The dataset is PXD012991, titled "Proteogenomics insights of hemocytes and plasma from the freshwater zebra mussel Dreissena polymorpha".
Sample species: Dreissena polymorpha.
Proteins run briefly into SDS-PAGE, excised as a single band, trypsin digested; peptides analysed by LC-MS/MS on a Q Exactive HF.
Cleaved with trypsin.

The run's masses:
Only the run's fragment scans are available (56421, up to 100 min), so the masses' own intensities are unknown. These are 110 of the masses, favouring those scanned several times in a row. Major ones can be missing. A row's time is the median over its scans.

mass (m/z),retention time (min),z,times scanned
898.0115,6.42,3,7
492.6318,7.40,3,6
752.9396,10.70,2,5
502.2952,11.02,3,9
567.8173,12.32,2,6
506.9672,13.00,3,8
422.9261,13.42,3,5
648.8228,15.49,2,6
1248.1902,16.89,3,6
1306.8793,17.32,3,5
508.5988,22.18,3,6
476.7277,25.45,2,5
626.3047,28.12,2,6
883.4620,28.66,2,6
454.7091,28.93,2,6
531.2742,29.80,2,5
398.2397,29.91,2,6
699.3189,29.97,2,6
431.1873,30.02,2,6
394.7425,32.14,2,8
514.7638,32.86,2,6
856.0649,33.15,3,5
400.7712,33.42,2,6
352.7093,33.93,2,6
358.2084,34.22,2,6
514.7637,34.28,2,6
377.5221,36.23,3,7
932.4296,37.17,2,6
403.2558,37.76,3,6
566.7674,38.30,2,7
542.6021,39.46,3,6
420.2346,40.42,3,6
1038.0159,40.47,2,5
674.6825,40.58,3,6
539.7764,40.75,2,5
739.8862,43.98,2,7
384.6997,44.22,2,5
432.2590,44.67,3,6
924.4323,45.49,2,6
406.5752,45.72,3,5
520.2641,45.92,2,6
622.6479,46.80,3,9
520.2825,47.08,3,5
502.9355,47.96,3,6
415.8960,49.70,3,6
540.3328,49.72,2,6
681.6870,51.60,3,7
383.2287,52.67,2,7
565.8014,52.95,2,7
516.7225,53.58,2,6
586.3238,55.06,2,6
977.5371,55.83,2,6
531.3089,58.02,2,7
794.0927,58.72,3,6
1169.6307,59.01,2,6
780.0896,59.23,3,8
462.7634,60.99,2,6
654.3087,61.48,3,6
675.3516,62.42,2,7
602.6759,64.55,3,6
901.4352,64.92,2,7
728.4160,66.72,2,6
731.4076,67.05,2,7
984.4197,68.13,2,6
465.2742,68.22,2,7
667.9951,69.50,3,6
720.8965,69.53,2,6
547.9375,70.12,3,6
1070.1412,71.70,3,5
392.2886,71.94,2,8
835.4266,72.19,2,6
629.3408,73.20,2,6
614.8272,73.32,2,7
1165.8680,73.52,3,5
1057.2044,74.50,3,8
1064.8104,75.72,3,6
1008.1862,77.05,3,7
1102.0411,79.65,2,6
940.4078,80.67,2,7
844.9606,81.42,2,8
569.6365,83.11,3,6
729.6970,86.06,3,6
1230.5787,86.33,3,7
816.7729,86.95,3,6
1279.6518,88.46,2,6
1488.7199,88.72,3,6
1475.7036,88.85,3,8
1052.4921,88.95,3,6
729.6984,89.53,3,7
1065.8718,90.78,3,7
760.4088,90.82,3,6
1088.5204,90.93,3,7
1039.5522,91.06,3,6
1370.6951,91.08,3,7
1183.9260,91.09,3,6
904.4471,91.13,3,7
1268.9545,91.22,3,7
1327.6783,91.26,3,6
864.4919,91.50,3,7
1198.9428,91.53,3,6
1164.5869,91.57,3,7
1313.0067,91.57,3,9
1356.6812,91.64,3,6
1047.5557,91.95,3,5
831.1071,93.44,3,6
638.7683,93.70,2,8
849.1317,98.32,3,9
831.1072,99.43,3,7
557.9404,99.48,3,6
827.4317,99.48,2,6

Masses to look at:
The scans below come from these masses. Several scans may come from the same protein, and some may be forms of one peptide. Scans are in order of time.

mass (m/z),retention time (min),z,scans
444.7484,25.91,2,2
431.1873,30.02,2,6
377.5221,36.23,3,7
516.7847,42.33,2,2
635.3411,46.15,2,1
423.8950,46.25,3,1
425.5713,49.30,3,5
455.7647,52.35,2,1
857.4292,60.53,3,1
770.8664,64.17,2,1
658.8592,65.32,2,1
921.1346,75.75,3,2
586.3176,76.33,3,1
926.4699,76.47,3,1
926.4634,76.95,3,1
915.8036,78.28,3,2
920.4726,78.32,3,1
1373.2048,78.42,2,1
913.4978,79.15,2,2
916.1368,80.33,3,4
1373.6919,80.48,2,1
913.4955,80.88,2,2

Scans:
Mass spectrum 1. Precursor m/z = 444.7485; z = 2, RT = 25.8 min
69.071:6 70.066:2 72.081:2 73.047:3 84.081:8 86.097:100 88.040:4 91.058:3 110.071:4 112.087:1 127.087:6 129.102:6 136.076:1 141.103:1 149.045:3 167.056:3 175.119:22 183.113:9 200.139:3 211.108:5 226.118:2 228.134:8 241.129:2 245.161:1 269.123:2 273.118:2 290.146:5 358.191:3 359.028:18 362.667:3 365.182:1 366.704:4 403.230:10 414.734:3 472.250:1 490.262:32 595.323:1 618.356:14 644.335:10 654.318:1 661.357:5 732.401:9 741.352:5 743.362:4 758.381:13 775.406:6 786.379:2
Interpreted peaks: 175.119 = y1 +R, 290.146 = y2 +D, 403.230 = y3 +L, 775.406 = y6 +SER, 273.118 = y2-NH3, 758.381 = y6-NH3, 183.113 = b2-H2O, 86.097 = immonium L/I, 88.040 = immonium D, 112.087 = immonium R-NH3
Shortlist: {"ISERLDR": "about even"}

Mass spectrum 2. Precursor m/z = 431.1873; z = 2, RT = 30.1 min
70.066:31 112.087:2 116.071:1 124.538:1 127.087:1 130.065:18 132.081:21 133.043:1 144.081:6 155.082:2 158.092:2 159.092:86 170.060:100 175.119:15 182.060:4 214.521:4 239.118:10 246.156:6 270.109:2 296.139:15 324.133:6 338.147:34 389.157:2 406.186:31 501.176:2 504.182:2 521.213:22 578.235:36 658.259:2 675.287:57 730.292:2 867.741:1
Interpreted peaks: 175.119 = y1 +R, 246.156 = y2 +A, 406.186 = y3 +C[Carbamidomethyl], 521.213 = y4 +D, 578.235 = y5 +G, 675.287 = y6 +P, 338.147 = y6++, 158.092 = y1-NH3, 389.157 = y3-NH3, 504.182 = y4-NH3, 658.259 = y6-NH3, 127.087 = internal PG-CO, 155.082 = internal PG, 270.109 = internal PGD, 501.176 = internal PGDC[Carbamidomethyl]A, 70.066 = immonium P, 112.087 = immonium R-NH3, 133.043 = immonium C(cam), 159.092 = immonium W
Shortlist: {"WPGDC[Carbamidomethyl]AR": "almost certain"}
From: Uncharacterized protein (DPMN_037637, A0A9D4RQ01)

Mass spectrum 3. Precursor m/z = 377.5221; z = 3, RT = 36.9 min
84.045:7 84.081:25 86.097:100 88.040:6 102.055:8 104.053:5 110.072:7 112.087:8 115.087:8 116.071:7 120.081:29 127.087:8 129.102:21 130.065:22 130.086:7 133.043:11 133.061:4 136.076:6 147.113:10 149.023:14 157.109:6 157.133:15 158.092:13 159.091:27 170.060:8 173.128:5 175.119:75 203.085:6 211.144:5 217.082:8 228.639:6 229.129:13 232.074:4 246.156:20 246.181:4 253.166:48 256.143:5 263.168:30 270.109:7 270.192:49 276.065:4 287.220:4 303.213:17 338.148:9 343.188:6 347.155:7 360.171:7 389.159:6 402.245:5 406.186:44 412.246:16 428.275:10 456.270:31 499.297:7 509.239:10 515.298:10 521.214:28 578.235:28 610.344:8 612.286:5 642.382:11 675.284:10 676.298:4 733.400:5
Relative to scan 2, this peptide measures about 269.18 Da heavier. Recurring here: that scan's y1, y2, y3, y4, y5, y6 and y6++.
Interpreted peaks: 175.119 = y1 +R, 246.156 = y2 +A, 406.186 = y3 +C[Carbamidomethyl], 521.214 = y4 +D, 578.235 = y5 +G, 675.284 = y6 +P, 338.148 = y6++, 509.239 = y8++ +RW, 270.192 = b2 +LR, 456.270 = b3 +W, 228.639 = b3++, 610.344 = b5 +PG, 157.109 = y1-H2O, 158.092 = y1-NH3, 229.129 = y2-NH3, 389.159 = y3-NH3, 253.166 = b2-NH3, 127.087 = b2-NH3++, 428.275 = a3, 232.074 = internal C[Carbamidomethyl]A, 270.109 = internal PGD, 276.065 = internal DC[Carbamidomethyl], 343.188 = internal RW, 86.097 = immonium L/I, 88.040 = immonium D, 112.087 = immonium R-NH3, 133.043 = immonium C(cam), 159.091 = immonium W
Shortlist: {"LRWPGDC[Carbamidomethyl]AR": "almost certain"}
From: Uncharacterized protein (DPMN_037637, A0A9D4RQ01)

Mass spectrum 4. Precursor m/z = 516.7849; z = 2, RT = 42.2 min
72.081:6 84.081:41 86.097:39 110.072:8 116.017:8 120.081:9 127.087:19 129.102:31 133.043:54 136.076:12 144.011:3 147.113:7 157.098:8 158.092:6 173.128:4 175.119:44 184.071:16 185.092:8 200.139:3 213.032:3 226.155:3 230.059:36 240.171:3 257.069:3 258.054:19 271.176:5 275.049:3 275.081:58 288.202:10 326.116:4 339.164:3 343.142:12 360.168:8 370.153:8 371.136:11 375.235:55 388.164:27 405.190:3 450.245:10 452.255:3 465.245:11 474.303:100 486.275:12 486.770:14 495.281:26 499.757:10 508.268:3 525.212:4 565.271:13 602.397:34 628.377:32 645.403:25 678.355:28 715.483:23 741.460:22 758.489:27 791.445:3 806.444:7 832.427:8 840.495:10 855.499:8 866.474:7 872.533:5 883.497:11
Interpreted peaks: 175.119 = y1 +R, 288.202 = y2 +I, 375.235 = y3 +S, 474.303 = y4 +V, 645.403 = y5 +K[Carbamyl], 758.489 = y6 +L, 872.533 = y7 +N, 275.081 = b2 +C[Carbamidomethyl]N, 388.164 = b3 +L, 158.092 = y1-NH3, 271.176 = y2-NH3, 628.377 = y5-NH3, 741.460 = y6-NH3, 855.499 = y7-NH3, 257.069 = b2-H2O, 258.054 = b2-NH3, 370.153 = b3-H2O, 371.136 = b3-NH3, 133.043 = a1, 360.168 = a3, 508.268 = precursor-NH3++, 72.081 = immonium V, 86.097 = immonium L/I
Shortlist: {"C[Carbamidomethyl]NLK[Carbamyl]VSIR": "highly likely"}
From: Uncharacterized protein (DPMN_037637, A0A9D4RQ01)

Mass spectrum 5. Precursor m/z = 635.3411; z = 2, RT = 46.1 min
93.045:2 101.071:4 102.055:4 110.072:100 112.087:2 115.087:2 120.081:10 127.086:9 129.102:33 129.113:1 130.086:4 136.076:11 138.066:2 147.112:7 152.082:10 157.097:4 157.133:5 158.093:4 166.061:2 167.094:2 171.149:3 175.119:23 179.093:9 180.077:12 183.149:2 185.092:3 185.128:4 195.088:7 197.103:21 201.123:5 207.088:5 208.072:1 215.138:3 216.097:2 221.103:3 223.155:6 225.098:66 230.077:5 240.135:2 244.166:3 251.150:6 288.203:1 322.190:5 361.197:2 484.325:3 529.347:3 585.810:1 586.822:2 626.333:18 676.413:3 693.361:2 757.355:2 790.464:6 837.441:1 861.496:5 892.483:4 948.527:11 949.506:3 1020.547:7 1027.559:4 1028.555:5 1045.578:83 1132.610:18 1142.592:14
Interpreted peaks: 175.119 = y1 +R, 288.203 = y2 +L, 529.347 = y4 +LQ, 676.413 = y5 +F, 790.464 = y6 +N, 861.496 = y7 +A, 948.527 = y8 +S, 1045.578 = y9 +P, 1132.610 = y10 +S, 225.098 = b2 +HS, 158.093 = y1-NH3, 1027.559 = y9-H2O, 1028.555 = y9-NH3, 207.088 = b2-H2O, 197.103 = a2, 626.333 = precursor-H2O++, 157.097 = internal SP-CO, 185.092 = internal SP, 101.071 = immonium Q, 110.072 = immonium H, 112.087 = immonium R-NH3, 120.081 = immonium F, 129.113 = immonium R
Shortlist: {"HSPSANFLQLR": "almost certain"}
From: Uncharacterized protein (DPMN_036581, A0A9D4RNZ0)

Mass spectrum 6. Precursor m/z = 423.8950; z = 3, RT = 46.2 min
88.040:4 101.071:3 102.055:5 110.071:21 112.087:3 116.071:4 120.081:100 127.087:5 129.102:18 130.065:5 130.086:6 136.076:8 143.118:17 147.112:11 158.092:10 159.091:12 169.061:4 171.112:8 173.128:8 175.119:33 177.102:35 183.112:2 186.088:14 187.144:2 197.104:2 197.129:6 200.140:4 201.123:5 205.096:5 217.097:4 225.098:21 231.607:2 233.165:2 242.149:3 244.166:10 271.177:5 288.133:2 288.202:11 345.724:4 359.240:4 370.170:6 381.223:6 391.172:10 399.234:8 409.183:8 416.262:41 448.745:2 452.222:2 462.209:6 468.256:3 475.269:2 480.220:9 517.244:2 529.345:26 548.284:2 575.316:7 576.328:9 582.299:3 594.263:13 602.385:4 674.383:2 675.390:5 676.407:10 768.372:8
Same neutral mass as scan 5, in a different charge state and at about the same time. The peaks in common include scan 5's b2, y1, y2 and y4.
Interpreted peaks: 175.119 = y1 +R, 288.202 = y2 +L, 416.262 = y3 +Q, 529.345 = y4 +L, 225.098 = b2 +HS, 409.183 = b4 +PS, 205.096 = b4++, 480.220 = b5 +A, 594.263 = b6 +N, 548.284 = b10++, 158.092 = y1-NH3, 271.177 = y2-NH3, 399.234 = y3-NH3, 391.172 = b4-H2O, 462.209 = b5-H2O, 231.607 = b5-H2O++, 197.104 = a2, 452.222 = a5, 186.088 = internal AN, 242.149 = internal LQ, 370.170 = internal PSAN, 517.244 = internal PSANF, 101.071 = immonium Q, 110.071 = immonium H, 112.087 = immonium R-NH3, 120.081 = immonium F
Shortlist: {"HSPSANFLQLR": "almost certain"}
From: Uncharacterized protein (DPMN_036581, A0A9D4RNZ0)

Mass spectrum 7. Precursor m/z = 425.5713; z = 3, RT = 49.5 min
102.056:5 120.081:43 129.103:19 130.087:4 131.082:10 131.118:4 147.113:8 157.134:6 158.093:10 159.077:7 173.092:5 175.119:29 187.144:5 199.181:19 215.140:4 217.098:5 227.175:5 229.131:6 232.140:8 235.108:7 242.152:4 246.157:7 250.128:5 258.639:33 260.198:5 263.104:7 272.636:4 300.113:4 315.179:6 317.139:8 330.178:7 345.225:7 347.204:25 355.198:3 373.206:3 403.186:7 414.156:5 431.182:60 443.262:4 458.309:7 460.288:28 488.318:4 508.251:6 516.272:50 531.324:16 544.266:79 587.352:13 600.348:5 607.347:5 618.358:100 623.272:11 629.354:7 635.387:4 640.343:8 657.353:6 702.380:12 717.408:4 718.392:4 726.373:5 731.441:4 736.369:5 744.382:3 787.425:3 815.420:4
Interpreted peaks: 175.119 = y1 +R, 246.157 = y2 +A, 347.204 = y3 +T, 460.288 = y4 +L, 531.324 = y5 +A, 618.358 = y6 +S, 731.441 = y7 +I, 317.139 = b2 +C[Carbamidomethyl]R, 431.182 = b3 +N, 544.266 = b4 +I, 272.636 = b4++, 657.353 = b5 +I, 744.382 = b6 +S, 815.420 = b7 +A, 158.093 = y1-NH3, 229.131 = y2-NH3, 330.178 = y3-NH3, 443.262 = y4-NH3, 600.348 = y6-H2O, 300.113 = b2-NH3, 414.156 = b3-NH3, 726.373 = b6-H2O, 403.186 = a3, 516.272 = a4, 629.354 = a5, 787.425 = a7, 131.082 = internal SA-CO, 159.077 = internal SA, 173.092 = internal TA, 187.144 = internal LT-CO, 199.181 = internal II-CO, 215.140 = internal LT, 227.175 = internal II, 373.206 = internal SALT
Shortlist: {"C[Carbamidomethyl]RNIISALTAR": "almost certain"}
From: Uncharacterized protein (DPMN_037637, A0A9D4RQ01)

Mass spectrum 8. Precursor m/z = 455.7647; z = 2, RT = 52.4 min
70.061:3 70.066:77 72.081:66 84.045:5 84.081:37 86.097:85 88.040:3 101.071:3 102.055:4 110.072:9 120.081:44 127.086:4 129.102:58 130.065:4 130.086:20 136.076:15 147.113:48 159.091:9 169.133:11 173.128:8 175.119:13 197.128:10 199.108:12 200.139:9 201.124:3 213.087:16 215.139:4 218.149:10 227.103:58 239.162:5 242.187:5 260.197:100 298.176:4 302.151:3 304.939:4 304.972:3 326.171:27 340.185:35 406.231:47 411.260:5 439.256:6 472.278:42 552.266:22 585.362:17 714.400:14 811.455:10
Interpreted peaks: 147.113 = y1 +K, 260.197 = y2 +I, 472.278 = y4 +PD, 585.362 = y5 +I, 714.400 = y6 +E, 811.455 = y7 +P, 406.231 = y7++, 197.128 = b2 +VP, 326.171 = b3 +E, 439.256 = b4 +I, 129.102 = y1-H2O, 130.086 = y1-NH3, 242.187 = y2-H2O, 169.133 = a2, 298.176 = a3, 411.260 = a4, 199.108 = internal PE-CO, 213.087 = internal PD, 227.103 = internal PE, 340.185 = internal PEI, 552.266 = internal PEIPD, 70.066 = immonium P, 72.081 = immonium V, 84.045 = immonium E-H2O, 84.081 = immonium K-NH3, 86.097 = immonium L/I, 88.040 = immonium D, 102.055 = immonium E
Shortlist: {"VPEIPDIK": "almost certain"}
From: Uncharacterized protein (DPMN_023156, A0A9D4LMG7)

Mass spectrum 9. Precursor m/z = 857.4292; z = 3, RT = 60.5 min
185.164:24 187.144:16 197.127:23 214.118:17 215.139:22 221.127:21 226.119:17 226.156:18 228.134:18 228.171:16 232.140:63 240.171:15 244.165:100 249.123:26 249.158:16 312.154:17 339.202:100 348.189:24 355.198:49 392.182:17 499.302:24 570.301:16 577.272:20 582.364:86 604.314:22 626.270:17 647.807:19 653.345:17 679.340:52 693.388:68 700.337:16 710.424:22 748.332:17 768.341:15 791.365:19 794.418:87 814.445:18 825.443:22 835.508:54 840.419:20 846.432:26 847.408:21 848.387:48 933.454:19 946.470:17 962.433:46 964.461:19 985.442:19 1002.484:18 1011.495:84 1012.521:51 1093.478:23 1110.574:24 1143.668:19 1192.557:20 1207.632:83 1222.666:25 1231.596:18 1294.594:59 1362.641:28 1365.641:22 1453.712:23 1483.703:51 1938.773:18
Interpreted peaks: 244.165 = y2 +PK, 582.364 = y5 +PLQ, 710.424 = y6 +Q, 825.443 = y7 +D, 1011.495 = y9 +DA, 1110.574 = y10 +V, 1207.632 = y11 +P, 604.314 = y11++, 1453.712 = y13 +DM, 1231.596 = b13, 1362.641 = b14 +M, 226.156 = y2-H2O, 355.198 = y3-NH3, 693.388 = y6-NH3, 985.442 = b20-H2O++, 312.154 = internal PVD, 339.202 = internal QPL, 577.272 = internal PGGEHV
Shortlist: {"GIVNGPGGEHVVDMPVDADQPLQPK at M+1": "highly likely"}
From: C2 domain-containing protein (DPMN_167855, A0A9D4EZK8)

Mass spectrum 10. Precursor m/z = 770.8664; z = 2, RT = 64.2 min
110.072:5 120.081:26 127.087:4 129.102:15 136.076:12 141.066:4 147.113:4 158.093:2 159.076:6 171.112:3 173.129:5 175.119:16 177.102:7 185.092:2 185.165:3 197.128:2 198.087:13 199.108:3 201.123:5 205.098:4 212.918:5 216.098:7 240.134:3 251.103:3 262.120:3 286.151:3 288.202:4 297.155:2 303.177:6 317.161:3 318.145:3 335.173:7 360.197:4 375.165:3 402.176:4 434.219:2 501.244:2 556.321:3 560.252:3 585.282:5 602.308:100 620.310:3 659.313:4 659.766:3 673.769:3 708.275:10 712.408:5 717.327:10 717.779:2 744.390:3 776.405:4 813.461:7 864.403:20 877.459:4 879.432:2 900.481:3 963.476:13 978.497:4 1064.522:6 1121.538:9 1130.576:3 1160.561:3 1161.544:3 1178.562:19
Interpreted peaks: 175.119 = y1 +R, 303.177 = y2 +Q, 434.219 = y3 +M, 602.308 = y5 +PA, 864.403 = y7 +FD, 963.476 = y8 +V, 1064.522 = y9 +T, 1121.538 = y10 +G, 1178.562 = y11 +G, 159.076 = b2 +AS, 216.098 = b3 +G, 158.093 = y1-NH3, 286.151 = y2-NH3, 585.282 = y5-NH3, 1160.561 = y11-H2O, 1161.544 = y11-NH3, 141.066 = b2-H2O, 198.087 = b3-H2O, 402.176 = b5-H2O, 560.252 = b7-H2O, 659.313 = b8-H2O, 173.129 = internal TV-CO, 177.102 = internal GF-CO, 201.123 = internal TV, 205.098 = internal GF, 262.120 = internal GFG, 120.081 = immonium F
Shortlist: {"ASGFGGTVFDPAMQR": "almost certain"}
From: NADH dehydrogenase [ubiquinone] 1 beta subcomplex subunit 4 (DPMN_055450, A0A9D4HU37)

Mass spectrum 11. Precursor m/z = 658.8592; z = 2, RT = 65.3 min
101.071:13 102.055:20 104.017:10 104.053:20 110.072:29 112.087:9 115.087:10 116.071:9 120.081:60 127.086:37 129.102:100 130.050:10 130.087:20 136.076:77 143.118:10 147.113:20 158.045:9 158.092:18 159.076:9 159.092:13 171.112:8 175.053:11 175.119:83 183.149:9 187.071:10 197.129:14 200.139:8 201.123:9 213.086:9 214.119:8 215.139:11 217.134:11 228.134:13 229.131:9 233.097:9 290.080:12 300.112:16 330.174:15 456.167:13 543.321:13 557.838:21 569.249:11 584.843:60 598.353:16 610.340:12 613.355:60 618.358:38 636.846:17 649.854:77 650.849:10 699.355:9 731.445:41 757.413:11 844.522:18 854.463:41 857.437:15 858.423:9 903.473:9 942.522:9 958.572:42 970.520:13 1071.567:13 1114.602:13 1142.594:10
Against scan 7, the neutral mass is about 42.01 Da heavier. The peaks in common include scan 7's y1, y6 and y7. Shifted by that mass: scan 7's b5 to 699.355, b7 to 857.437.
Interpreted peaks: 175.119 = y1 +R, 618.358 = y6, 731.445 = y7 +I, 844.522 = y8 +I, 958.572 = y9 +N, 557.838 = y10++ +R, 699.355 = b5, 857.437 = b7 +SA, 970.520 = b8 +L, 1071.567 = b9 +T, 1142.594 = b10 +A, 158.092 = y1-NH3, 229.131 = y2-NH3, 330.174 = y3-NH3, 456.167 = b3-NH3, 569.249 = b4-NH3, 175.053 = a1, 942.522 = a8, 1114.602 = a10, 649.854 = precursor-H2O++, 112.087 = immonium R-NH3
Shortlist: {"[Acetyl]-C[Carbamidomethyl]RNIISALTAR": "highly likely"}
From: Uncharacterized protein (DPMN_037637, A0A9D4RQ01)

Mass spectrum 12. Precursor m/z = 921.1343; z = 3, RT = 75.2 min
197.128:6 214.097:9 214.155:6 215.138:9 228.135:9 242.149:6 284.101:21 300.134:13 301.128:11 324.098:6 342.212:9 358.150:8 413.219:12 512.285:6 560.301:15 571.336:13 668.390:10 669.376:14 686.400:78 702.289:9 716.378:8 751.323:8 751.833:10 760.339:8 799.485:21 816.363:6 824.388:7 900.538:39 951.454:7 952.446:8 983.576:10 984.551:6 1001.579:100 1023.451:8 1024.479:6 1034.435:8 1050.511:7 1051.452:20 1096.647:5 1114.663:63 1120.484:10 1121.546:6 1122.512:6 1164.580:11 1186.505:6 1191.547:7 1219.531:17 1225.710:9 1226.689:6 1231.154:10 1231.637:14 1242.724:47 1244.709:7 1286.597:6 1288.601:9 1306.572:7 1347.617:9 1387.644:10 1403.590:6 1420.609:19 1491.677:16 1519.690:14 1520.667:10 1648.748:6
Interpreted peaks: 686.400 = y5, 799.485 = y6 +I, 900.538 = y7 +T, 1001.579 = y8 +T, 1114.663 = y9 +I, 1242.724 = y10 +Q, 1231.154 = y21++, 301.128 = b2 +WN, 358.150 = b3 +G, 1051.452 = b8, 1219.531 = b10 +PA, 1306.572 = b11 +S, 1420.609 = b12 +N, 1519.690 = b13 +V, 760.339 = b13++, 571.336 = y4-H2O, 669.376 = y5-NH3, 983.576 = y8-H2O, 984.551 = y8-NH3, 1096.647 = y9-H2O, 1225.710 = y10-NH3, 284.101 = b2-NH3, 1034.435 = b8-NH3, 1403.590 = b12-NH3, 702.289 = b12-NH3++, 751.323 = b13-H2O++, 751.833 = b13-NH3++, 1023.451 = a8, 1191.547 = a10, 1491.677 = a13, 197.128 = internal IT-H2O, 214.155 = internal QI-CO, 215.138 = internal IT, 228.135 = internal VQ, 242.149 = internal QI, 300.134 = internal PW[Oxidation], 413.219 = internal IPW[Oxidation], 512.285 = internal PW[Oxidation]IV
Shortlist: {"WNGYC[Carbamidomethyl]VRDPASNVQITTIPW[Oxidation]IVR": "more likely than not", "WNGYC[Carbamidomethyl]VRDPASNVQITTIP[Oxidation]WIVR": "less likely"}
The fragments leave the site open.
From: Uncharacterized protein (DPMN_037637, A0A9D4RQ01), if the peptide is right

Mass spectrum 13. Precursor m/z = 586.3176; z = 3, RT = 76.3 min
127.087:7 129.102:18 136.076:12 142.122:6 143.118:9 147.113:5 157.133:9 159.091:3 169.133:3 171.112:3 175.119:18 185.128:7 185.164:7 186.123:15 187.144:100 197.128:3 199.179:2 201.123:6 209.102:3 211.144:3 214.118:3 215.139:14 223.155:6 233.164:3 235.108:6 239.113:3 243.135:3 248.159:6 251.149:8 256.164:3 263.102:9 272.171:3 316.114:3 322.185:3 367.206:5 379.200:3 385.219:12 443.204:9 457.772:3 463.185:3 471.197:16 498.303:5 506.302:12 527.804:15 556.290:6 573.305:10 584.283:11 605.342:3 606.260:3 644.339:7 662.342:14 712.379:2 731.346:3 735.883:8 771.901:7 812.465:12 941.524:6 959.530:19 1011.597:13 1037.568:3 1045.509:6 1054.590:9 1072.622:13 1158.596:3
Interpreted peaks: 147.113 = y1 +K, 248.159 = y2 +T, 385.219 = y3 +H, 498.303 = y4 +L, 812.465 = y8, 959.530 = y9 +F, 1072.622 = y10 +L, 605.342 = y11++ +H, 771.901 = y14++ +DFA, 215.139 = b2 +TI, 129.102 = y1-H2O, 367.206 = y3-H2O, 941.524 = y9-H2O, 1054.590 = y10-H2O, 527.804 = y10-H2O++, 197.128 = b2-H2O, 187.144 = a2, 143.118 = internal GI-CO, 171.112 = internal GI, 209.102 = internal AH, 223.155 = internal HL-CO, 235.108 = internal DF-CO, 239.113 = internal HT, 251.149 = internal HL, 263.102 = internal DF, 322.185 = internal AHL, 471.197 = internal DFAH
Shortlist: {"TIDFAHLFGSGILHTK": "almost certain"}
From: PLD phosphodiesterase domain-containing protein (DPMN_088517, A0A9D4KU89)

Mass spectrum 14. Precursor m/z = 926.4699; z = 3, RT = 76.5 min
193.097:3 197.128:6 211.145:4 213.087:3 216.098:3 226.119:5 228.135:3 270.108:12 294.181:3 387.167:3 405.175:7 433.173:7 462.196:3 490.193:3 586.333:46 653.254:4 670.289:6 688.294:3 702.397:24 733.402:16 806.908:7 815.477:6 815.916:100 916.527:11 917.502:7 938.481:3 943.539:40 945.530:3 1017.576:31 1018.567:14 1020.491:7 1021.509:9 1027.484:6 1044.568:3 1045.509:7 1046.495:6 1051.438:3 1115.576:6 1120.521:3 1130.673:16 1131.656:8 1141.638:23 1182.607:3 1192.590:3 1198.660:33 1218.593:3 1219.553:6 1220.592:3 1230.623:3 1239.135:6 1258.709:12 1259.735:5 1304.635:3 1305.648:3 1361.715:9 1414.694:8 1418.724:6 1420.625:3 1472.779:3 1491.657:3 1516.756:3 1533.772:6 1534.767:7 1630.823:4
Interpreted peaks: 702.397 = y5, 815.477 = y6 +I, 916.527 = y7 +T, 1017.576 = y8 +T, 1130.673 = y9 +I, 1258.709 = y10 +Q, 1239.135 = y21++, 1051.438 = b8, 1219.553 = b10 +PA, 1420.625 = b12 +SN, 1230.623 = y21-NH3++
Shortlist: {"WNGYC[Carbamidomethyl]VRDPASNVQITTIPW[Dioxidation]IVR": "less likely"}
From: Uncharacterized protein (DPMN_037637, A0A9D4RQ01), if the peptide is right

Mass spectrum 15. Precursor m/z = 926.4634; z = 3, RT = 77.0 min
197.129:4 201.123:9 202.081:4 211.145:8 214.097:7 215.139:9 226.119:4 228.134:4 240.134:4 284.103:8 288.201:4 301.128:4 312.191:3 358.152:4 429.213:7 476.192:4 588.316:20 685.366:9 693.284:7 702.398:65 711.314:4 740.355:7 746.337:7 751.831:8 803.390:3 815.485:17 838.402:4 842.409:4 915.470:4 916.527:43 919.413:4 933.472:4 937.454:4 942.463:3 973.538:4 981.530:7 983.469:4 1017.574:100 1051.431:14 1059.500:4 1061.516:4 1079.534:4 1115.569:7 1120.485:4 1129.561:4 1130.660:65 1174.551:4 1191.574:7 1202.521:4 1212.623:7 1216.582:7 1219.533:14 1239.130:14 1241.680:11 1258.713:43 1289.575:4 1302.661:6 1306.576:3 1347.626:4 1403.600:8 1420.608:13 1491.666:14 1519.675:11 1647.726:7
Interpreted peaks: 702.398 = y5, 815.485 = y6 +I, 916.527 = y7 +T, 1017.574 = y8 +T, 1130.660 = y9 +I, 1258.713 = y10 +Q, 1239.130 = y21++, 301.128 = b2 +WN, 358.152 = b3 +G, 1051.431 = b8, 1219.533 = b10 +PA, 1306.576 = b11 +S, 1420.608 = b12 +N, 1519.675 = b13 +V, 1647.726 = b14 +Q, 588.316 = y4-NH3, 685.366 = y5-NH3, 1241.680 = y10-NH3, 284.103 = b2-NH3, 1202.521 = b10-NH3, 1403.600 = b12-NH3, 751.831 = b13-NH3++, 197.129 = internal IT-H2O, 202.081 = internal SN, 211.145 = internal IP, 215.139 = internal IT, 228.134 = internal VQ, 312.191 = internal TIP, 429.213 = internal IPW[Dioxidation]
Shortlist: {"WNGYC[Carbamidomethyl]VRDPASNVQITTIPW[Dioxidation]IVR": "highly likely"}
From: Uncharacterized protein (DPMN_037637, A0A9D4RQ01)

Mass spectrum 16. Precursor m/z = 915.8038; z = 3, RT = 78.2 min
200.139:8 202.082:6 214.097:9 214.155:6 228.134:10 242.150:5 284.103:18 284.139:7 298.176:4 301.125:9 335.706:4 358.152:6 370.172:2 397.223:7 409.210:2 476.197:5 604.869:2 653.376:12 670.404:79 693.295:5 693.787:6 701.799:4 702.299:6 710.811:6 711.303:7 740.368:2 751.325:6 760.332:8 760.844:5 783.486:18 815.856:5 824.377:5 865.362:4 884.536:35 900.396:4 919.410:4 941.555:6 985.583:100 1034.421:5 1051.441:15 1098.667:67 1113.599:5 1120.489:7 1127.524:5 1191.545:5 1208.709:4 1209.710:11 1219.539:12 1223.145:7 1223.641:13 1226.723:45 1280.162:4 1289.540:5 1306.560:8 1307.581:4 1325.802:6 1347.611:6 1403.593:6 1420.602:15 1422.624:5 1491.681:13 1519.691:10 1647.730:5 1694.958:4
Relative to scan 15, this peptide measures about 31.98 Da lighter. Shared peaks include scan 15's b2, b3, b8, b10, b11, b12, b13 and b14. Shifted by that mass: that scan's y5 to 670.404, y7 to 884.536, y8 to 985.583, y9 to 1098.667, y10 to 1226.723.
Interpreted peaks: 670.404 = y5, 335.706 = y5++, 783.486 = y6 +I, 884.536 = y7 +T, 985.583 = y8 +T, 1098.667 = y9 +I, 1226.723 = y10 +Q, 1325.802 = y11 +V, 1694.958 = y15, 1223.145 = y21++, 1280.162 = y22++ +N, 301.125 = b2 +WN, 358.152 = b3 +G, 1051.441 = b8, 1219.539 = b10 +PA, 1306.560 = b11 +S, 1420.602 = b12 +N, 710.811 = b12++, 1519.691 = b13 +V, 760.332 = b13++, 1647.730 = b14 +Q, 824.377 = b14++, 653.376 = y5-NH3, 1208.709 = y10-H2O, 1209.710 = y10-NH3, 604.869 = y10-H2O++, 284.103 = b2-NH3, 1034.421 = b8-NH3, 1289.540 = b11-NH3, 1403.593 = b12-NH3, 701.799 = b12-H2O++, 702.299 = b12-NH3++, 751.325 = b13-H2O++, 815.856 = b14-NH3++, 1191.545 = a10, 1491.681 = a13, 200.139 = internal VQ-CO, 202.082 = internal SN, 214.155 = internal QI-CO, 228.134 = internal VQ, 242.150 = internal QI, 284.139 = internal PW, 370.172 = internal PASN, 397.223 = internal IPW, 1223.641 = y21++ isotope
Shortlist: {"WNGYC[Carbamidomethyl]VRDPASNVQITTIPWIVR": "almost certain"}
From: Uncharacterized protein (DPMN_037637, A0A9D4RQ01)

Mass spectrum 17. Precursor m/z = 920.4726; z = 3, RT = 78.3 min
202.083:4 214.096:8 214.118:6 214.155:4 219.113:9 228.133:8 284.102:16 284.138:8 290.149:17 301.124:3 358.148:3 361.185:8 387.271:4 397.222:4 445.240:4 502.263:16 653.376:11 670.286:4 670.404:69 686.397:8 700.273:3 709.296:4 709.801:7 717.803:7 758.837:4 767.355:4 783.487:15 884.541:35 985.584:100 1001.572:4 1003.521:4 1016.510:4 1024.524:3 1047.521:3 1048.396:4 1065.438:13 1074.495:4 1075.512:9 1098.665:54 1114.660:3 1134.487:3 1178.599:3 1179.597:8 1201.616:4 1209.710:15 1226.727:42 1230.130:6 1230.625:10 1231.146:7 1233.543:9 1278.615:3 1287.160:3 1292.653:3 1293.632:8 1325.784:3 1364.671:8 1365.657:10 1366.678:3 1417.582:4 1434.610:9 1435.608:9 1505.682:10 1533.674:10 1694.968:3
Against scan 16, the neutral mass is about 14.01 Da heavier. Shared peaks include that scan's y5, y6, y7, y8, y9, y10, y11 and y15. Moved by the same mass, divided by the ion's charge: scan 16's b8 to 1065.438, b10 to 1233.543, b12 to 1434.610, b12++ to 717.803, b13 to 1533.674.
Interpreted peaks: 387.271 = y3 +IVR, 670.404 = y5 +PW, 783.487 = y6 +I, 884.541 = y7 +T, 985.584 = y8 +T, 1098.665 = y9 +I, 1226.727 = y10 +Q, 1325.784 = y11 +V, 1694.968 = y15, 1201.616 = y20++, 1230.130 = y21++ +G, 1287.160 = y22++ +N, 301.124 = b2 +WN, 358.148 = b3 +G, 1065.438 = b8, 1233.543 = b10 +PA, 1434.610 = b12 +SN, 717.803 = b12++, 1533.674 = b13 +V, 767.355 = b13++, 653.376 = y5-NH3, 1209.710 = y10-NH3, 284.102 = b2-NH3, 1417.582 = b12-NH3, 709.296 = b12-NH3++, 758.837 = b13-NH3++, 1505.682 = a13, 202.083 = internal SN, 214.118 = internal NV, 228.133 = internal VQ, 284.138 = internal PW, 397.222 = internal IPW, 1230.625 = y21++ isotope, 1435.608 = b12 isotope
Shortlist: {"WNGYC[Carbamidomethyl]VRD[Methyl]PASNVQITTIPWIVR": "about even", "WNGYC[Carbamidomethyl]VR[Methyl]DPASNVQITTIPWIVR": "less likely"}
The fragments leave the site open.
From: Uncharacterized protein (DPMN_037637, A0A9D4RQ01)

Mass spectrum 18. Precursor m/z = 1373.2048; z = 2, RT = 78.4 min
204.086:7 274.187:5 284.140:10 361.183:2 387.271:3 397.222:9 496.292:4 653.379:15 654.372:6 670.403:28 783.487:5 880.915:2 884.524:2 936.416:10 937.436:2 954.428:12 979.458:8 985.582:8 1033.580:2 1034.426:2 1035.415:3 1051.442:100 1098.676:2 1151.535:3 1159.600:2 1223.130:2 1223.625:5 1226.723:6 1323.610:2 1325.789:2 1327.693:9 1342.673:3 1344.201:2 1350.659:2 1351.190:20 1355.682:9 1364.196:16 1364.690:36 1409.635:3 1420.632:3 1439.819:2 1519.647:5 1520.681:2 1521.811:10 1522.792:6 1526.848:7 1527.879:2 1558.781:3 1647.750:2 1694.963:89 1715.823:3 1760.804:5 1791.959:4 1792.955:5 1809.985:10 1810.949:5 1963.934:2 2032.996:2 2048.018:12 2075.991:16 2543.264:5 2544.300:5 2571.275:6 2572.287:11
Same neutral mass as scan 16, in a different charge state and at about the same time. Recurring here: that scan's y6, y7, y8, y9, y10, y11, y15 and y21++.
Interpreted peaks: 274.187 = y2 +VR, 387.271 = y3 +I, 670.403 = y5 +PW, 783.487 = y6 +I, 884.524 = y7 +T, 985.582 = y8 +T, 1098.676 = y9 +I, 1226.723 = y10 +Q, 1325.789 = y11 +V, 1439.819 = y12 +N, 1526.848 = y13 +S, 1694.963 = y15 +PA, 1809.985 = y16 +D, 1223.130 = y21++, 936.416 = b7, 1051.442 = b8 +D, 1519.647 = b13, 1647.750 = b14 +Q, 1760.804 = b15 +I, 880.915 = b15++, 2075.991 = b18 +TTI, 2571.275 = b22, 653.379 = y5-NH3, 1791.959 = y16-H2O, 1792.955 = y16-NH3, 1034.426 = b8-NH3, 1364.196 = precursor-H2O++, 1364.690 = precursor-NH3++, 284.140 = internal PW, 397.222 = internal IPW, 496.292 = internal PWIV, 1223.625 = y21++ isotope, 2572.287 = b22 isotope
Shortlist: {"WNGYC[Carbamidomethyl]VRDPASNVQITTIPWIVR": "almost certain"}
From: Uncharacterized protein (DPMN_037637, A0A9D4RQ01)

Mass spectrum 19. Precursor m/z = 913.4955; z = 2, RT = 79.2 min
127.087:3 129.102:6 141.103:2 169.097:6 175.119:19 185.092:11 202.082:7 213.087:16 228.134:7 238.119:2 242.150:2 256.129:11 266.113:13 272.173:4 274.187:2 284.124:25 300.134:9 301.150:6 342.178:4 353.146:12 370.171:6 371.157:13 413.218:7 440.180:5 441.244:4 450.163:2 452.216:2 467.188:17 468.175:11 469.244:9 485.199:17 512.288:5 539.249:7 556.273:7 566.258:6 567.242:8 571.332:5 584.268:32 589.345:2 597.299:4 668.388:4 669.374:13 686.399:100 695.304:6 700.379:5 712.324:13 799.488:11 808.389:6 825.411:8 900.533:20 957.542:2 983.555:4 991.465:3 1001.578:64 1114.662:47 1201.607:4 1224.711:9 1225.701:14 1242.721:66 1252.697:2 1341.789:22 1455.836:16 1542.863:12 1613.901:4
Interpreted peaks: 175.119 = y1 +R, 274.187 = y2 +V, 589.345 = y4 +W[Oxidation]I, 686.399 = y5 +P, 799.488 = y6 +I, 900.533 = y7 +T, 1001.578 = y8 +T, 1114.662 = y9 +I, 1242.721 = y10 +Q, 1341.789 = y11 +V, 1455.836 = y12 +N, 1542.863 = y13 +S, 1613.901 = y14 +A, 213.087 = b2 +DP, 284.124 = b3 +A, 371.157 = b4 +S, 485.199 = b5 +N, 584.268 = b6 +V, 712.324 = b7 +Q, 825.411 = b8 +I, 571.332 = y4-H2O, 669.374 = y5-NH3, 1224.711 = y10-H2O, 1225.701 = y10-NH3, 266.113 = b3-H2O, 353.146 = b4-H2O, 467.188 = b5-H2O, 468.175 = b5-NH3, 566.258 = b6-H2O, 567.242 = b6-NH3, 695.304 = b7-NH3, 808.389 = b8-NH3, 185.092 = a2, 256.129 = a3, 556.273 = a6, 141.103 = internal PA-CO, 169.097 = internal PA, 202.082 = internal SN, 228.134 = internal VQ, 242.150 = internal QI, 300.134 = internal PW[Oxidation], 301.150 = internal SNV, 342.178 = internal NVQ, 370.171 = internal PASN, 413.218 = internal IPW[Oxidation], 469.244 = internal PASNV, 512.288 = internal PW[Oxidation]IV, 597.299 = internal PASNVQ
Shortlist: {"DPASNVQITTIPW[Oxidation]IVR": "more likely than not"}
From: Uncharacterized protein (DPMN_037637, A0A9D4RQ01), if the peptide is right

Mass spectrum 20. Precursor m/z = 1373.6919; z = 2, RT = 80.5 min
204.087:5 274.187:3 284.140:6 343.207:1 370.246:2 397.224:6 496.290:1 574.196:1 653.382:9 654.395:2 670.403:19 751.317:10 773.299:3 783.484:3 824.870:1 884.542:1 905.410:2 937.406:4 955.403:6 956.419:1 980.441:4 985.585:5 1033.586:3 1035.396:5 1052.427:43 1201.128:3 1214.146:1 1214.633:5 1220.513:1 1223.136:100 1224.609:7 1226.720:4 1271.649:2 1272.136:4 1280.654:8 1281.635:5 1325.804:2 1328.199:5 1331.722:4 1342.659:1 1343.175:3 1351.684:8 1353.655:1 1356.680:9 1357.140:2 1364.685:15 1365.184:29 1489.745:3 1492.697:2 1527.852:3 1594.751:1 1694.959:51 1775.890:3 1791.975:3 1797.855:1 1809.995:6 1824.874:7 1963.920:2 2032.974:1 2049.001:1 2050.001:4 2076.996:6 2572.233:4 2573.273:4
Against scan 18, the neutral mass is about 0.97 Da heavier. The peaks in common include scan 18's y6, y7, y8, y10, y11, y15, y16 and y21++. Shifted by that mass: scan 18's b7 to 937.406, b8 to 1052.427, b18 to 2076.996, b22 to 2572.233.
Interpreted peaks: 274.187 = y2 +VR, 670.403 = y5 +PWI, 783.484 = y6 +I, 884.542 = y7 +T, 985.585 = y8 +T, 1226.720 = y10 +QI, 1325.804 = y11 +V, 1694.959 = y15, 1809.995 = y16 +D, 1223.136 = y21++, 1280.654 = y22++ +N[Deamidated], 937.406 = b7, 1052.427 = b8 +D, 1220.513 = b10 +PA, 824.870 = b14++, 1963.920 = b17 +ITT, 2076.996 = b18 +I, 2572.233 = b22, 370.246 = y3-NH3, 653.382 = y5-NH3, 654.395 = y11-H2O++, 1791.975 = y16-H2O, 1214.146 = y21-H2O++, 1214.633 = y21-NH3++, 1271.649 = y22-H2O++, 1272.136 = y22-NH3++, 1035.396 = b8-NH3, 2049.001 = a18, 1364.685 = precursor-H2O++, 1365.184 = precursor-NH3++, 284.140 = internal PW, 397.224 = internal IPW, 496.290 = internal PWIV
Shortlist: {"WN[Deamidated]GYC[Carbamidomethyl]VRDPASNVQITTIPWIVR": "almost certain"}
From: Uncharacterized protein (DPMN_037637, A0A9D4RQ01)

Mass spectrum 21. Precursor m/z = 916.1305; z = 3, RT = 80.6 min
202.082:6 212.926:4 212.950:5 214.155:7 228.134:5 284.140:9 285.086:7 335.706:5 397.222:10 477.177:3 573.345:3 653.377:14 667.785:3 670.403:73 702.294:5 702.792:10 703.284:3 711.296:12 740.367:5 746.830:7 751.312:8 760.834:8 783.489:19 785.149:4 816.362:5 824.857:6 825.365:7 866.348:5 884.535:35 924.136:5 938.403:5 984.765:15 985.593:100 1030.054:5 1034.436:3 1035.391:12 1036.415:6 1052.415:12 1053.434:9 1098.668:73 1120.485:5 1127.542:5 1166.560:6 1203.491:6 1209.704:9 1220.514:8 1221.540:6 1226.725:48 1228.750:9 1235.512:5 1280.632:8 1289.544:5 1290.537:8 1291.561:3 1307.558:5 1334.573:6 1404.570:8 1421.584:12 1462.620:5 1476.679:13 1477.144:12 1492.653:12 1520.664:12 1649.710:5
Same neutral mass as scan 20, in a different charge state and at about the same time. Shared peaks include that scan's b10, b14++, y5, y6, y7, y8, y10 and y22++.
Interpreted peaks: 573.345 = y4, 670.403 = y5 +P, 335.706 = y5++, 783.489 = y6 +I, 884.535 = y7 +T, 985.593 = y8 +T, 1098.668 = y9 +I, 1226.725 = y10 +Q, 1280.632 = y22++, 1052.415 = b8, 1220.514 = b10 +PA, 1307.558 = b11 +S, 1421.584 = b12 +N, 711.296 = b12++, 1520.664 = b13 +V, 760.834 = b13++, 824.857 = b14++ +Q, 653.377 = y5-NH3, 1209.704 = y10-NH3, 285.086 = b2-NH3, 1035.391 = b8-NH3, 1203.491 = b10-NH3, 1289.544 = b11-H2O, 1290.537 = b11-NH3, 1404.570 = b12-NH3, 702.294 = b12-H2O++, 702.792 = b12-NH3++, 816.362 = b14-NH3++, 1492.653 = a13, 202.082 = internal SN, 228.134 = internal VQ, 284.140 = internal PW, 397.222 = internal IPW, 825.365 = b14++ isotope
Shortlist: {"WN[Deamidated]GYC[Carbamidomethyl]VRDPASNVQITTIPWIVR": "almost certain"}
From: Uncharacterized protein (DPMN_037637, A0A9D4RQ01)

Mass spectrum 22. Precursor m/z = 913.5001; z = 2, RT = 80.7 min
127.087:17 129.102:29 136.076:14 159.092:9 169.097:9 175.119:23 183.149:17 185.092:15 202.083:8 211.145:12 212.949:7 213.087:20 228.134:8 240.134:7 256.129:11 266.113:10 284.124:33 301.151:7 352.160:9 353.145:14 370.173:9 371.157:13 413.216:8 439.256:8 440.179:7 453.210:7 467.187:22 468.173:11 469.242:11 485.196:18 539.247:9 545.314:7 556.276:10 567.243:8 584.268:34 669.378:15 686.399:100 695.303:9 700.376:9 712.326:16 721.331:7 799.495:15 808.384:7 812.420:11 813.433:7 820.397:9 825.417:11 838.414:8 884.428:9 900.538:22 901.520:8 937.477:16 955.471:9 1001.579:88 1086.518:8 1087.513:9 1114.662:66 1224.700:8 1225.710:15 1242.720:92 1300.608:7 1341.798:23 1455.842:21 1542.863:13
Interpreted peaks: 175.119 = y1 +R, 686.399 = y5, 900.538 = y7 +TI, 1001.579 = y8 +T, 1114.662 = y9 +I, 1242.720 = y10 +Q, 1341.798 = y11 +V, 1455.842 = y12 +N, 1542.863 = y13 +S, 213.087 = b2 +DP, 284.124 = b3 +A, 371.157 = b4 +S, 485.196 = b5 +N, 584.268 = b6 +V, 712.326 = b7 +Q, 825.417 = b8 +I, 669.378 = y5-NH3, 1224.700 = y10-H2O, 266.113 = b3-H2O, 353.145 = b4-H2O, 467.187 = b5-H2O, 468.173 = b5-NH3, 567.243 = b6-NH3, 695.303 = b7-NH3, 808.384 = b8-NH3, 185.092 = a2, 256.129 = a3, 556.276 = a6, 169.097 = internal PA, 183.149 = internal IP-CO, 202.083 = internal SN, 211.145 = internal IP, 228.134 = internal VQ, 301.151 = internal SNV, 370.173 = internal PASN, 413.216 = internal IPW[Oxidation], 469.242 = internal PASNV, 159.092 = immonium W
Shortlist: {"DPASNVQITTIPW[Oxidation]IVR": "more likely than not", "DPASNVQITTIP[Oxidation]WIVR": "less likely"}
The fragments leave the site open.
From: Uncharacterized protein (DPMN_037637, A0A9D4RQ01), if the peptide is right

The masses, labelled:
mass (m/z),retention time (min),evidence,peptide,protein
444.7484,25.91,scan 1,ISERLDR (uncertain),-
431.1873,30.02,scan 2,WPGDC[Carbamidomethyl]AR,Uncharacterized protein (A0A9D4RQ01)
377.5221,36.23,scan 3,LRWPGDC[Carbamidomethyl]AR,Uncharacterized protein (A0A9D4RQ01)
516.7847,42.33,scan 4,C[Carbamidomethyl]NLK[Carbamyl]VSIR,Uncharacterized protein (A0A9D4RQ01)
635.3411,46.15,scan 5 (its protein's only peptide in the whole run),HSPSANFLQLR,Uncharacterized protein (A0A9D4RNZ0) (rests on one peptide)
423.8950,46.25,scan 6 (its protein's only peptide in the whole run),HSPSANFLQLR,Uncharacterized protein (A0A9D4RNZ0) (rests on one peptide)
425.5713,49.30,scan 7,C[Carbamidomethyl]RNIISALTAR,Uncharacterized protein (A0A9D4RQ01)
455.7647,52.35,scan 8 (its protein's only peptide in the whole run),VPEIPDIK,Uncharacterized protein (A0A9D4LMG7) (rests on one peptide)
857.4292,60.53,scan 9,GIVNGPGGEHVVDMPVDADQPLQPK at M+1,C2 domain-containing protein (A0A9D4EZK8)
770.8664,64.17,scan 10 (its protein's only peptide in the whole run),ASGFGGTVFDPAMQR,NADH dehydrogenase [ubiquinone] 1 beta subcomplex subunit 4 (A0A9D4HU37) (rests on one peptide)
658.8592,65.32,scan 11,[Acetyl]-C[Carbamidomethyl]RNIISALTAR,Uncharacterized protein (A0A9D4RQ01)
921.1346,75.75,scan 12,WNGYC[Carbamidomethyl]VRDPASNVQITTIPW[Oxidation]IVR (uncertain),"Uncharacterized protein (A0A9D4RQ01), if the peptide is right"
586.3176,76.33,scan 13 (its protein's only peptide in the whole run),TIDFAHLFGSGILHTK,PLD phosphodiesterase domain-containing protein (A0A9D4KU89) (rests on one peptide)
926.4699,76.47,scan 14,WNGYC[Carbamidomethyl]VRDPASNVQITTIPW[Dioxidation]IVR (only a guess),"Uncharacterized protein (A0A9D4RQ01), if the peptide is right"
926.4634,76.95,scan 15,WNGYC[Carbamidomethyl]VRDPASNVQITTIPW[Dioxidation]IVR,Uncharacterized protein (A0A9D4RQ01)
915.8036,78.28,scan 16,WNGYC[Carbamidomethyl]VRDPASNVQITTIPWIVR,Uncharacterized protein (A0A9D4RQ01)
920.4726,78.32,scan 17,WNGYC[Carbamidomethyl]VRD[Methyl]PASNVQITTIPWIVR (site uncertain),Uncharacterized protein (A0A9D4RQ01)
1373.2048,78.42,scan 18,WNGYC[Carbamidomethyl]VRDPASNVQITTIPWIVR,Uncharacterized protein (A0A9D4RQ01)
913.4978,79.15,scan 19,DPASNVQITTIPW[Oxidation]IVR (uncertain),"Uncharacterized protein (A0A9D4RQ01), if the peptide is right"
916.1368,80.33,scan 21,WN[Deamidated]GYC[Carbamidomethyl]VRDPASNVQITTIPWIVR,Uncharacterized protein (A0A9D4RQ01)
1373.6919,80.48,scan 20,WN[Deamidated]GYC[Carbamidomethyl]VRDPASNVQITTIPWIVR,Uncharacterized protein (A0A9D4RQ01)
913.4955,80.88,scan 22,DPASNVQITTIPW[Oxidation]IVR (uncertain),"Uncharacterized protein (A0A9D4RQ01), if the peptide is right"

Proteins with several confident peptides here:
- Scans 2, 3, 4, 7, 11, 15, 16, 17, 18, 20 and 21: 5 peptides of Uncharacterized protein (DPMN_037637, A0A9D4RQ01). These scans cover residues 41-49, 59-89 and 94-104 of its 129 residues. Scans 12, 14, 19 and 22 may belong here too.